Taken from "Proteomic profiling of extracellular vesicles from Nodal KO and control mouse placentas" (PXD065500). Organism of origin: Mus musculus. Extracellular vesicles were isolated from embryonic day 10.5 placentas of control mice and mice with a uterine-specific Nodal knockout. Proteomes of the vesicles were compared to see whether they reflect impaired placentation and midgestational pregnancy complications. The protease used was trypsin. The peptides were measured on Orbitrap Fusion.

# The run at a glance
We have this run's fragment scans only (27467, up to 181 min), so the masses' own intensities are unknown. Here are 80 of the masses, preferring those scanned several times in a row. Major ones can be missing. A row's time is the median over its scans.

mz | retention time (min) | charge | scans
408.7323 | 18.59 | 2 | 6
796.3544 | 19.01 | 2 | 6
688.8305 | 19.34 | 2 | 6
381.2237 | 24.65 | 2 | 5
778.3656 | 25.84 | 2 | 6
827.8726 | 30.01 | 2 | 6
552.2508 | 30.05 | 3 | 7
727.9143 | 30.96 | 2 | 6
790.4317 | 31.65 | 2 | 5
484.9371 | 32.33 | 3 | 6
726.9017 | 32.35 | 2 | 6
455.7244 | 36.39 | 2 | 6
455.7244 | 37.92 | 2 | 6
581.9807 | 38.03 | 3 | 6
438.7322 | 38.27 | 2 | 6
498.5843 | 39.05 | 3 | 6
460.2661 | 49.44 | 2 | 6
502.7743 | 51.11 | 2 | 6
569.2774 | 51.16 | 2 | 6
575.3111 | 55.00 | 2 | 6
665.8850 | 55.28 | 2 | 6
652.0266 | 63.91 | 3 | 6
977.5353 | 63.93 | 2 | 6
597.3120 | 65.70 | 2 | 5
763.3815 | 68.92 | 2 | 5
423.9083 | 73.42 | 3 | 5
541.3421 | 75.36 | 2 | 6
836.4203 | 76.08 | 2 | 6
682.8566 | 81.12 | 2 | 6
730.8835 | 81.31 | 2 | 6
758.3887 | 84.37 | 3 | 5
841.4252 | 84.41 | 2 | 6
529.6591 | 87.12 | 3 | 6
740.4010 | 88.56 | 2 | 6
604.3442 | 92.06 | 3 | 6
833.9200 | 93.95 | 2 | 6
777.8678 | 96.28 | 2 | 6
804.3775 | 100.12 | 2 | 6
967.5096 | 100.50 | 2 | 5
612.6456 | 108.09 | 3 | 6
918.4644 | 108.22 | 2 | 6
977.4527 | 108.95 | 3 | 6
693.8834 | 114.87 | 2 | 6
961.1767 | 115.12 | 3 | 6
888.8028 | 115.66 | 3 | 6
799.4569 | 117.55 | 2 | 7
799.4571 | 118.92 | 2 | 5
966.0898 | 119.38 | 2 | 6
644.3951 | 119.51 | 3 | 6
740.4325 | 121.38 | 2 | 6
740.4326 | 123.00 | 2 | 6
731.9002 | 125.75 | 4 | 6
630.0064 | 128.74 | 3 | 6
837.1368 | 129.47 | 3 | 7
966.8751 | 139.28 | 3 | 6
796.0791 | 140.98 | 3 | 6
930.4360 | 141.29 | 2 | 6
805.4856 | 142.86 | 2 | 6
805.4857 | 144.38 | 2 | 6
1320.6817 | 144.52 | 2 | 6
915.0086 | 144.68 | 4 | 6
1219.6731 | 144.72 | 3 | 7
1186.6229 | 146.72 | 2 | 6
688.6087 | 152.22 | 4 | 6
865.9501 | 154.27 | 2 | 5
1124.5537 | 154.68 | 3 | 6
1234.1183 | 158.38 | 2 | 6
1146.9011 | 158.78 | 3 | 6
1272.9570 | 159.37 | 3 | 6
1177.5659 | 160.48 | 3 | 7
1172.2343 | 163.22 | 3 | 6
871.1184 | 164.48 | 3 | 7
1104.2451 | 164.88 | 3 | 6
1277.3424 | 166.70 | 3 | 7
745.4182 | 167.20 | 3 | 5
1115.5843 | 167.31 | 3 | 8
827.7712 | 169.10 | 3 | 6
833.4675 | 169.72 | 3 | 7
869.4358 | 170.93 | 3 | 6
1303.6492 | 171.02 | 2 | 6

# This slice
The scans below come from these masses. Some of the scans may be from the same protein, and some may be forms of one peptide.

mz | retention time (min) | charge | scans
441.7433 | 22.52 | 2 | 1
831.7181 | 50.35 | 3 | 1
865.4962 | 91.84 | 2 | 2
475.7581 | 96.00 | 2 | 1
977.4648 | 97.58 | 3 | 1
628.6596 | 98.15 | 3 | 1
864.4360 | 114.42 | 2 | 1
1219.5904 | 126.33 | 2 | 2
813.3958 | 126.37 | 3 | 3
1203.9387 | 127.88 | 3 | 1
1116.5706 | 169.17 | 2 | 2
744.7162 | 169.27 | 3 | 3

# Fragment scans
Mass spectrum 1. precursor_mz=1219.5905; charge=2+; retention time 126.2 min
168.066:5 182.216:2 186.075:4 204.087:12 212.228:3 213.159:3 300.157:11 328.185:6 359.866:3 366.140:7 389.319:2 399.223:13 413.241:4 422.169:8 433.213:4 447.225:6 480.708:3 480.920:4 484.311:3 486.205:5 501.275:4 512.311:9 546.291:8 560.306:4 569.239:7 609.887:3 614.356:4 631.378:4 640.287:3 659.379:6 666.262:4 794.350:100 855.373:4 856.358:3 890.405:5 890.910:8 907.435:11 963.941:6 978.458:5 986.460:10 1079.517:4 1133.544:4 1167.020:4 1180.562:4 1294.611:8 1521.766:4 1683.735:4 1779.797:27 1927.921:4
Fragment matches:
ion	m/z
y4	422.169
y5	569.239
y8	794.350
y9	907.435
y10	978.458
y11	1079.517
y12	1180.562
y14	1294.611
y18	1779.797
y18^2	890.405
y19^2	963.941
b2	213.159
b3	328.185
b4	399.223
b5	512.311
b6	659.379
a5	484.311
a6	631.378
LDA internal	300.157
LDAL internal	413.241
DALF internal	447.225
PC[+58.0055]VQ internal	486.205
y18^2 M+1	890.910
Shortlist:
* VLDALFPC[+58.0055]VQGGTTAIPGAFGC[+58.0055]GK | 0.90

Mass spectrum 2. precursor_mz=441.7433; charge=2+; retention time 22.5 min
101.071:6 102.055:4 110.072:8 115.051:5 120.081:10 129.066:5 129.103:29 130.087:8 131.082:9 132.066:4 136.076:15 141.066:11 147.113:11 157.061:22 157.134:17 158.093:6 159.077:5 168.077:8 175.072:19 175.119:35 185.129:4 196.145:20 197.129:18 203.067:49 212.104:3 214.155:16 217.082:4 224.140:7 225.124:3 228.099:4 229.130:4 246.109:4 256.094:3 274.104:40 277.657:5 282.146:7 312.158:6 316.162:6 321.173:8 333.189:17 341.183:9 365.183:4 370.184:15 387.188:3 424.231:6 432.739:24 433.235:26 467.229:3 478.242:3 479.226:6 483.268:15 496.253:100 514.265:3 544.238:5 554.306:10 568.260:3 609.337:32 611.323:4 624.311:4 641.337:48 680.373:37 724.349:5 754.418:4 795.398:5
Fragment matches:
ion	m/z
y1	175.119
b2	217.082
b3	316.162
b4	387.188
y1-NH3	158.093
prec-H2O^2	432.739
prec-NH3^2	433.235
imm E	102.055
imm H	110.072
Shortlist:
* SEVAAHLR | 0.80
* QLESIHR | 0.15
The fragments do not clearly separate these candidates.
Likely interfering peptide: SDAIYSAR (2+), giving b2 203.067, b3 274.104, y3 333.189, y4 496.253, y5 609.337, y6 680.373, y7 795.398

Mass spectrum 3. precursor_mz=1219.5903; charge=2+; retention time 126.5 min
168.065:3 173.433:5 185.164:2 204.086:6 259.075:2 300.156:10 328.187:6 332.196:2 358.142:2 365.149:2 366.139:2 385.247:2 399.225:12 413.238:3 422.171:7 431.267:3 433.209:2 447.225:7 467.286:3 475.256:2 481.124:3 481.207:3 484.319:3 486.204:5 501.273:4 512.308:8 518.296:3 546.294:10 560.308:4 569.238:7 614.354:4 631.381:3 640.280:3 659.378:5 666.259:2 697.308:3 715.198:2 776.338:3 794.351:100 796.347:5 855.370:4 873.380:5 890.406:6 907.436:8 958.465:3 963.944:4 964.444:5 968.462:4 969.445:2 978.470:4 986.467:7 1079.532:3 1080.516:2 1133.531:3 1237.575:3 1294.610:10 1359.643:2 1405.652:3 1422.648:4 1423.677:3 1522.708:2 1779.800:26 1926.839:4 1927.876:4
The same precursor as scan 1 and at about the same time. Recurring here: scan 1's y8, y9, y10, y11, y14, y18, y18^2 and y19^2.
Fragment matches:
ion	m/z
y3	365.149
y4	422.171
y5	569.238
y6	640.280
y7	697.308
y8	794.351
y9	907.436
y10	978.470
y11	1079.532
y13	1237.575
y14	1294.610
y15	1422.648
y18	1779.800
y18^2	890.406
y19^2	963.944
b3	328.187
b4	399.225
b5	512.308
b6	659.378
b13	1359.643
y15-NH3	1405.652
a2	185.164
a5	484.319
a6	631.381
PC[+58.0055] internal	259.075
LDA internal	300.156
ALF internal	332.196
PC[+58.0055]V internal	358.142
LDAL internal	413.238
DALF internal	447.225
PC[+58.0055]VQ internal	486.204
y19^2 M+1	964.444
Shortlist:
* VLDALFPC[+58.0055]VQGGTTAIPGAFGC[+58.0055]GK | 0.90

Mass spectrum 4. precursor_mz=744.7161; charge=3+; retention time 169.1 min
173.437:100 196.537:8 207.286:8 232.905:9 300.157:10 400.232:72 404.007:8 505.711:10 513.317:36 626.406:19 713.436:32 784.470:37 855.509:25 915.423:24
Fragment matches:
ion	m/z
y4	400.232
y5	513.317
y6	626.406
y7	713.436
y8	784.470
y9	855.509
b9	915.423
IAD internal	300.157
Shortlist:
* AC[+58.0055]NLDVAGIIADYAASLLPAGR | 0.90

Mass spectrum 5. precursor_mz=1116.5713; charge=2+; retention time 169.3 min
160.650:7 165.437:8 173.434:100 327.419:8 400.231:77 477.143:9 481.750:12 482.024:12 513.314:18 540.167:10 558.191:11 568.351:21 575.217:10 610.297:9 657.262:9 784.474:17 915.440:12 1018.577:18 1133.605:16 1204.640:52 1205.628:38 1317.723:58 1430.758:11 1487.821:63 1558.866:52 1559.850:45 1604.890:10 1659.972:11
Same neutral mass as scan 4, in a different charge state and at about the same time. Shared peaks include that scan's b9, y4, y5 and y8.
Fragment matches:
ion	m/z
y4	400.231
y5	513.314
y8	784.474
y10	1018.577
y11	1133.605
y12	1204.640
y13	1317.723
y15	1487.821
y16	1558.866
b5	575.217
b9	915.440
b5-NH3	558.191
b6-NH3	657.262
y12 M+1	1205.628
y16 M+1	1559.850
Shortlist:
* AC[+58.0055]NLDVAGIIADYAASLLPAGR | 0.90

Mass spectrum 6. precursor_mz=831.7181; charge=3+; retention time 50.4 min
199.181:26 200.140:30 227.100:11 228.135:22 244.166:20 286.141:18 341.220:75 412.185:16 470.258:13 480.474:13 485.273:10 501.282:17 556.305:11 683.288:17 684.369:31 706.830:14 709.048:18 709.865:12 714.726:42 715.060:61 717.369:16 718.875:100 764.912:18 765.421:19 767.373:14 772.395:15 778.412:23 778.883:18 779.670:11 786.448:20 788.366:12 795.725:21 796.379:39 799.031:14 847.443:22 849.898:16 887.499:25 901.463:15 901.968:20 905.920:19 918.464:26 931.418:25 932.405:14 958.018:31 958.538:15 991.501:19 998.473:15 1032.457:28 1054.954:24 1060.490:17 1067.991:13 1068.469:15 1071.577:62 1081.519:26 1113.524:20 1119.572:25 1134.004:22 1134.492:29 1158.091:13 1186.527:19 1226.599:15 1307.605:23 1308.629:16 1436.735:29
Fragment matches:
ion	m/z
y2	244.166
y3	341.220
y5	485.273
y6	556.305
y8	684.369
y9	847.443
y10	918.464
y11	1081.519
y13	1307.605
y17^2	905.920
y19^2	1054.954
b3	286.141
b6	683.288
b7	796.379
b10	1186.527
b12^2	706.830
b13^2	788.366
y10-NH3	901.463
y14-NH3^2	709.865
b20-H2O^2	1067.991
b20-NH3^2	1068.469
y13 M+1	1308.629
Shortlist:
* VGEVC[+58.0055]HITC[+58.0055]KPEYAYGAAGSPPK | 0.90

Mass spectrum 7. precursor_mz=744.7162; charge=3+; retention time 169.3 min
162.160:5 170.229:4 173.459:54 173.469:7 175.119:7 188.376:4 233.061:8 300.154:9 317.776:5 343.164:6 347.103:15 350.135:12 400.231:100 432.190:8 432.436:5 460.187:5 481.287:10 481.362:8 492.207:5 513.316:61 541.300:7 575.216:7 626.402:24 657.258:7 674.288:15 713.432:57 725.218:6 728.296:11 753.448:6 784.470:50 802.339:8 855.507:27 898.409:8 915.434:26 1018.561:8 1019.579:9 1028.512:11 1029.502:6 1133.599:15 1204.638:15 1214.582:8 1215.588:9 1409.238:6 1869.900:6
The same precursor as scan 4 and at about the same time. The peaks in common include that scan's b9, y4, y5, y6, y7, y8 and y9.
Fragment matches:
ion	m/z
y1	175.119
y4	400.231
y5	513.316
y6	626.402
y7	713.432
y8	784.470
y9	855.507
y11	1133.599
y12	1204.638
b2	233.061
b3	347.103
b4	460.187
b5	575.216
b6	674.288
b8	802.339
b9	915.434
b10	1028.512
b12	1214.582
b6-NH3	657.258
b7-NH3	728.296
b9-NH3	898.409
a4	432.190
IAD internal	300.154
NLD internal	343.164
ADY internal	350.135
b10 M+1	1029.502
b12 M+1	1215.588
Shortlist:
* AC[+58.0055]NLDVAGIIADYAASLLPAGR | 0.90

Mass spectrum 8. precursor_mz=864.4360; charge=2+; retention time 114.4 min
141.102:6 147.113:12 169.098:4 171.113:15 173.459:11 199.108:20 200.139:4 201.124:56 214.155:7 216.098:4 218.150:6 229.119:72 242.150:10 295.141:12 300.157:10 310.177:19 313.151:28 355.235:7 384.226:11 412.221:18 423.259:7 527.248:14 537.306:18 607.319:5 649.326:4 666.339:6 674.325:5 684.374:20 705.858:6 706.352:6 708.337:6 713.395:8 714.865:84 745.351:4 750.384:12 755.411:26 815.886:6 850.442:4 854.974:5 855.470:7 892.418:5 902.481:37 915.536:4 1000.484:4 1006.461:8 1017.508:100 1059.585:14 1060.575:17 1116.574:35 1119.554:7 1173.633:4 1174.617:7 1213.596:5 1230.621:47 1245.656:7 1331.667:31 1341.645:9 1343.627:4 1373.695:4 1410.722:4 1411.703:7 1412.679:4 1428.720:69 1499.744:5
Fragment matches:
ion	m/z
y1	147.113
y2	310.177
y3	423.259
y4	537.306
y5	684.374
y6	755.411
y7	902.481
y8	1017.508
y9	1116.574
y10	1230.621
y11	1331.667
y11^2	666.339
y12	1428.720
y12^2	714.865
y13	1499.744
y13^2	750.384
b2	229.119
b3	300.157
y8-NH3	1000.484
y10-NH3	1213.596
y12-H2O	1410.722
y12-NH3	1411.703
y12-H2O^2	705.858
y12-NH3^2	706.352
a2	201.124
AP-CO internal	141.102
AP internal	169.098
PT-CO internal	171.113
PT internal	199.108
TN internal	216.098
PTN-H2O internal	295.141
PTN internal	313.151
PTNV internal	412.221
PTNVD internal	527.248
PTNVDF internal	674.325
Shortlist:
* DLAPTNVDFAFNLYK | 0.99

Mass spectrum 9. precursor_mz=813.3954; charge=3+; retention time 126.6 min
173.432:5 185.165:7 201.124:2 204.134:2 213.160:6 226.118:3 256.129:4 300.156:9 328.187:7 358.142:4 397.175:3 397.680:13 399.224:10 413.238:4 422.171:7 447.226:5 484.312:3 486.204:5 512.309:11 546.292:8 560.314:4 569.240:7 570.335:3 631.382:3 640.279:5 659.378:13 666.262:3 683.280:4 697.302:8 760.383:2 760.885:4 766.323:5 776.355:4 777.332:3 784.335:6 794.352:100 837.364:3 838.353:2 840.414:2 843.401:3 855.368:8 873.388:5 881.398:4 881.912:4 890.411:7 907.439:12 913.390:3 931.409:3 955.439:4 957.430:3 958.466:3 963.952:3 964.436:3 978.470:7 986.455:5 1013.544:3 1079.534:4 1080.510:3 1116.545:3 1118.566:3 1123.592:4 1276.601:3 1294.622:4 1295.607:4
Same neutral mass as scan 3, in a different charge state and at about the same time. The peaks in common include scan 3's y7, y8, y9, y10, y11, y14, y18^2 and y19^2.
Fragment matches:
ion	m/z
y2	204.134
y4	422.171
y5	569.240
y6	640.279
y7	697.302
y8	794.352
y8^2	397.680
y9	907.439
y10	978.470
y11	1079.534
y14	1294.622
y18^2	890.411
y19^2	963.952
b2	213.160
b3	328.187
b4	399.224
b5	512.309
b6	659.378
y8-NH3	777.332
y14-H2O	1276.601
y18-H2O^2	881.398
y18-NH3^2	881.912
y19-NH3^2	955.439
a2	185.165
a5	484.312
a6	631.382
PGA internal	226.118
LDA internal	300.156
PC[+58.0055]V internal	358.142
LDAL internal	413.238
DALF internal	447.226
PC[+58.0055]VQ internal	486.204
y14 M+1	1295.607
Shortlist:
* VLDALFPC[+58.0055]VQGGTTAIPGAFGC[+58.0055]GK | 0.90

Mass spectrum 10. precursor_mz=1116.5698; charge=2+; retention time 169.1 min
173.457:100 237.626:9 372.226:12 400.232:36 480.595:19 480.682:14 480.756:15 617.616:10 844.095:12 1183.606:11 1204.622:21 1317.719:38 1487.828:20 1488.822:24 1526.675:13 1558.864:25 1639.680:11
Same precursor as scan 5 and at about the same time. Shared peaks include that scan's y4, y13, y15 and y16.
Fragment matches:
ion	m/z
y4	400.232
y13	1317.719
y15	1487.828
y16	1558.864
y15 M+1	1488.822
Shortlist:
* AC[+58.0055]NLDVAGIIADYAASLLPAGR | 0.60

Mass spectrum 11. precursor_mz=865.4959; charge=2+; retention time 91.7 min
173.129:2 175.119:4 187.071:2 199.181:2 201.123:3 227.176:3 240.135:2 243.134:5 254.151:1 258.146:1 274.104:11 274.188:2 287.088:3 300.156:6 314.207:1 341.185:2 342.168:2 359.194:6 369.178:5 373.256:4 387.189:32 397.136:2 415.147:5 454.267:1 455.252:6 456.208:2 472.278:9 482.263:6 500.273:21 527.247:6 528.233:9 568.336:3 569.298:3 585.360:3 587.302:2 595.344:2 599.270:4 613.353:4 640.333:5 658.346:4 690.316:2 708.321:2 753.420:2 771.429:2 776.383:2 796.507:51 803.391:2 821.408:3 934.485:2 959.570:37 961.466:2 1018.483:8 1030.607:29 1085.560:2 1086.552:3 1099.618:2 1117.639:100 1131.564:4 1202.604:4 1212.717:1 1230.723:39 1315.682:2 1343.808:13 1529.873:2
Fragment matches:
ion	m/z
y1	175.119
y2	274.188
y3	373.256
y7	796.507
y8	959.570
y9	1030.607
y10	1117.639
y11	1230.723
y12	1343.808
y14	1529.873
b2	201.123
b3	258.146
b4	387.189
b5	500.273
b6	613.353
b8	771.429
b9	934.485
y11-H2O	1212.717
b3-H2O	240.135
b4-H2O	369.178
b5-H2O	482.263
b6-H2O	595.344
b8-H2O	753.420
a2	173.129
a4	359.194
a5	472.278
a6	585.360
GE internal	187.071
LI-CO internal	199.181
LI internal	227.176
EL internal	243.134
SGE internal	274.104
GEL internal	300.156
LIS internal	314.207
Shortlist:
* ISGELISAYPQVVVVR | 0.99

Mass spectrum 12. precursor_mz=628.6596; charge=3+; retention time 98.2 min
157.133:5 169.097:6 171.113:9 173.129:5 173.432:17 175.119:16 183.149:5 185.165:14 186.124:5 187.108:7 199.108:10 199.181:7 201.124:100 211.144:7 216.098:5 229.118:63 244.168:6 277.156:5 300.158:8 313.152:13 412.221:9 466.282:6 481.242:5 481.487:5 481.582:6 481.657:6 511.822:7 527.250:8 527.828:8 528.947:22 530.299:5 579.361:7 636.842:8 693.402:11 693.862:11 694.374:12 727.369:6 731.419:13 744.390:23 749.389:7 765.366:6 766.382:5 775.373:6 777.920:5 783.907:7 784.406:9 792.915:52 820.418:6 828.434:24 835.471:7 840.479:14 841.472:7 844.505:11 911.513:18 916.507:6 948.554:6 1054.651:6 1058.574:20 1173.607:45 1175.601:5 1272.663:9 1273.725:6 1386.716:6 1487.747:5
Relative to scan 8, this peptide measures about 156.10 Da heavier. Shared peaks include that scan's b2 and b3. Moved by the same mass: scan 8's y2 to 466.282 (y3 here), y3 to 579.361 (y4 here), y4 to 693.402 (y5 here), y5 to 840.479 (y6 here), y6 to 911.513 (y7 here).
Fragment matches:
ion	m/z
y1	175.119
y3	466.282
y4	579.361
y5	693.402
y6	840.479
y7	911.513
y8	1058.574
y9	1173.607
y10	1272.663
y10^2	636.842
y11	1386.716
y11^2	693.862
y12	1487.747
y12^2	744.390
y13^2	792.915
y13^3	528.947
y14^2	828.434
b2	229.118
b3	300.158
y6-NH3^2	412.221
y13-H2O^2	783.907
y13-NH3^2	784.406
a2	201.124
AP internal	169.097
PT-CO internal	171.113
PT internal	199.108
TN internal	216.098
LY internal	277.156
PTN internal	313.152
PTNVD internal	527.250
y11^2 M+1	694.374
y6 M+1	841.472
Shortlist:
* DLAPTNVDFAFNLYKR | 0.99

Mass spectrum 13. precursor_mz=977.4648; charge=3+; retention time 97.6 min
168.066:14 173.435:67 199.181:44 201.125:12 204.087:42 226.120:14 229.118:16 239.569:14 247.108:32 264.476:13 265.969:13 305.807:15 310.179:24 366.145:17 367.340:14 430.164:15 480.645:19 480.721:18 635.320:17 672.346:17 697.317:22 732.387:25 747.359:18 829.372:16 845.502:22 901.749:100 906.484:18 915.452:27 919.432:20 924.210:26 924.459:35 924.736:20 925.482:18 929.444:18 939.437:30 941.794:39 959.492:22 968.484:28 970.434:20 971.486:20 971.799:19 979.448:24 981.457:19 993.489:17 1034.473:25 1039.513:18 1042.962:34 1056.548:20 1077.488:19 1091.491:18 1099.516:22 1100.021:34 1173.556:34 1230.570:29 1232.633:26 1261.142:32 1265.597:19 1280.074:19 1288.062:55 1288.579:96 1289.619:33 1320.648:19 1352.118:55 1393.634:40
Fragment matches:
ion	m/z
y2	310.179
y3^2	229.118
y10	1393.634
y10^2	697.317
y12^2	829.372
y16^2	1042.962
y17^2	1099.516
y19^2	1230.570
y20^2	1288.062
y21^2	1352.118
y21^3	901.749
y22^3	939.437
b6	732.387
b7	845.502
b17^2	1034.473
y15-NH3^2	970.434
a2	199.181
prec-NH3^3	971.486
y17^2 M+1	1100.021
y20^2 M+1	1288.579
Shortlist:
* LIKDDFLQQNGYTPYDRFC[+58.0055]PFYK with an M+1 precursor | 0.65

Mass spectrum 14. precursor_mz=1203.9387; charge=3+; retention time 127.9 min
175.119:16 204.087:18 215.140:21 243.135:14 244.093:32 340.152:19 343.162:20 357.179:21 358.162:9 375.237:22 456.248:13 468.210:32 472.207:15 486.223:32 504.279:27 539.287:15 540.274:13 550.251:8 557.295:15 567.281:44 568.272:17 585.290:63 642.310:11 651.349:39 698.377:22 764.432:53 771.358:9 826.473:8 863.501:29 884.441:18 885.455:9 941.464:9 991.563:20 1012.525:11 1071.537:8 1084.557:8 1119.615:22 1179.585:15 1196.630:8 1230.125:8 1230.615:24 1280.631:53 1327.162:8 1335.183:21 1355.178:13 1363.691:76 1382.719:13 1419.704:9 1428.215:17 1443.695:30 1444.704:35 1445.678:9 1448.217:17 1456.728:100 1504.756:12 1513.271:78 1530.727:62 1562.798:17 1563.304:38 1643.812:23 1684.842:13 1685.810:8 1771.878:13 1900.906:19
Fragment matches:
ion	m/z
y1	175.119
y3	375.237
y4	504.279
y5	651.349
y6	764.432
y7	863.501
y8	991.563
y9	1119.615
y10	1280.631
y11	1443.695
y12	1530.727
y13	1643.812
y14	1771.878
y15	1900.906
y17^2	1071.537
y19^2	1179.585
y20^2	1230.125
y22^2	1335.183
y23^2	1363.691
y24^2	1428.215
y25^2	1456.728
y26^2	1513.271
y27^2	1562.798
b2	243.135
b3	358.162
b4	486.223
b5	585.290
b6	698.377
b8	884.441
b9	941.464
y23-NH3^2	1355.178
y24-NH3^2	1419.704
y25-NH3^2	1448.217
y26-NH3^2	1504.756
b3-H2O	340.152
b4-H2O	468.210
b5-H2O	567.281
b5-NH3	568.272
a2	215.140
a5	557.295
DQ internal	244.093
DQV internal	343.162
IDQ internal	357.179
IDQV internal	456.248
b8 M+1	885.455
y11 M+1	1444.704
y27^2 M+1	1563.304
Shortlist:
* EIDQVLGEGPITSEKIEQLSYC[+58.0055]QQVLFETVR | 0.90

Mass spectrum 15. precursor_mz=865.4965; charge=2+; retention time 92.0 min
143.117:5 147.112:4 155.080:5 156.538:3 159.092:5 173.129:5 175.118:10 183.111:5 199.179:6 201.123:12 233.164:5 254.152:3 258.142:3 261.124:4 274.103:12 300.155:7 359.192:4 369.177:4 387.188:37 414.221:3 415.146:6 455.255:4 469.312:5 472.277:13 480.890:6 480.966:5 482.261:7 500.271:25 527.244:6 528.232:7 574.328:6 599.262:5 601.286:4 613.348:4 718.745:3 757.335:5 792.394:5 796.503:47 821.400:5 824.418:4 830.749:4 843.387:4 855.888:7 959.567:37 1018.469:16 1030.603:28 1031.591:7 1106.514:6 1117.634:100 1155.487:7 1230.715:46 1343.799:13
The same precursor as scan 11 and at about the same time. Recurring here: that scan's b6, y1, y7, y8, y9, y10, y11 and y12.
Fragment matches:
ion	m/z
y1	175.118
y7	796.503
y8	959.567
y9	1030.603
y10	1117.634
y11	1230.715
y12	1343.799
b2	201.123
b3	258.142
b4	387.188
b5	500.271
b6	613.348
b2-H2O	183.111
b4-H2O	369.177
b5-H2O	482.261
a2	173.129
a4	359.192
a5	472.277
YP internal	261.124
SGE internal	274.103
GEL internal	300.155
y9 M+1	1031.591
Shortlist:
* ISGELISAYPQVVVVR | 0.99

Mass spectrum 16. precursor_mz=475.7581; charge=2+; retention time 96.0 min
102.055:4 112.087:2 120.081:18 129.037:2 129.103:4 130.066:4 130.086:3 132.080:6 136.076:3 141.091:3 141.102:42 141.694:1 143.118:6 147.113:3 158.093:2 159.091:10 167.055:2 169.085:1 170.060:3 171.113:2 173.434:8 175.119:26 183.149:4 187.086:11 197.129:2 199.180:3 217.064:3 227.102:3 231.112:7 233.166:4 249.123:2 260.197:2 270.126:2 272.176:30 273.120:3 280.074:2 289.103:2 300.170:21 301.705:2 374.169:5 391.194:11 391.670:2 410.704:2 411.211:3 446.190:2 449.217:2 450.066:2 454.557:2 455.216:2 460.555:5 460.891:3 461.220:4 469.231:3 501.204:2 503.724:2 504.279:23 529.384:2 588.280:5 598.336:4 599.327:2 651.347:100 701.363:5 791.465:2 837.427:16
Fragment matches:
ion	m/z
y1	175.119
y3	391.194
y4	504.279
y5	651.347
y6	837.427
b2	300.170
y1-NH3	158.093
y2-NH3	273.120
y3-NH3	374.169
y6-NH3^2	410.704
a2	272.176
imm R-NH3	112.087
imm F	120.081
imm W	159.091
Shortlist:
* LWFLTDR | 0.99

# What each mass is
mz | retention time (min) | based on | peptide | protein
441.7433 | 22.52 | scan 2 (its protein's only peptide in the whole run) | SEVAAHLR (uncertain) | Psd4, if the peptide is right (rests on one peptide)
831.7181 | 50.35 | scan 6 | VGEVC[+58.0055]HITC[+58.0055]KPEYAYGAAGSPPK | Fkbp4
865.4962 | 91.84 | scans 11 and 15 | ISGELISAYPQVVVVR | Rimklb
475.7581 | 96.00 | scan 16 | LWFLTDR | Rimklb
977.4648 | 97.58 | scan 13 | LIKDDFLQQNGYTPYDRFC[+58.0055]PFYK with an M+1 precursor (uncertain) | Atp6v1a, if the peptide is right
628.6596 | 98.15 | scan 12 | DLAPTNVDFAFNLYKR | Serpina6
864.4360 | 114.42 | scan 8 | DLAPTNVDFAFNLYK | Serpina6
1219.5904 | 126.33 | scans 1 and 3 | VLDALFPC[+58.0055]VQGGTTAIPGAFGC[+58.0055]GK | Atp6v1a
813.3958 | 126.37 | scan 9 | VLDALFPC[+58.0055]VQGGTTAIPGAFGC[+58.0055]GK | Atp6v1a
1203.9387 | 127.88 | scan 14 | EIDQVLGEGPITSEKIEQLSYC[+58.0055]QQVLFETVR | Cyp20a1
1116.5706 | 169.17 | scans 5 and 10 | AC[+58.0055]NLDVAGIIADYAASLLPAGR | Rimklb
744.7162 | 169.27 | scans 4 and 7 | AC[+58.0055]NLDVAGIIADYAASLLPAGR | Rimklb

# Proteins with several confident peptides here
- Scans 4, 5, 7, 11, 15 and 16: 3 peptides of Beta-citrylglutamate synthase B (Rimklb, Q80WS1). These scans cover residues 9-15, 62-77 and 290-311 of its 387 residues. Scan 10 may belong here too.
- Scans 8 and 12: 2 peptides of Corticosteroid-binding globulin (Serpina6, Q06770). These scans cover residues 33-48 of its 397 residues.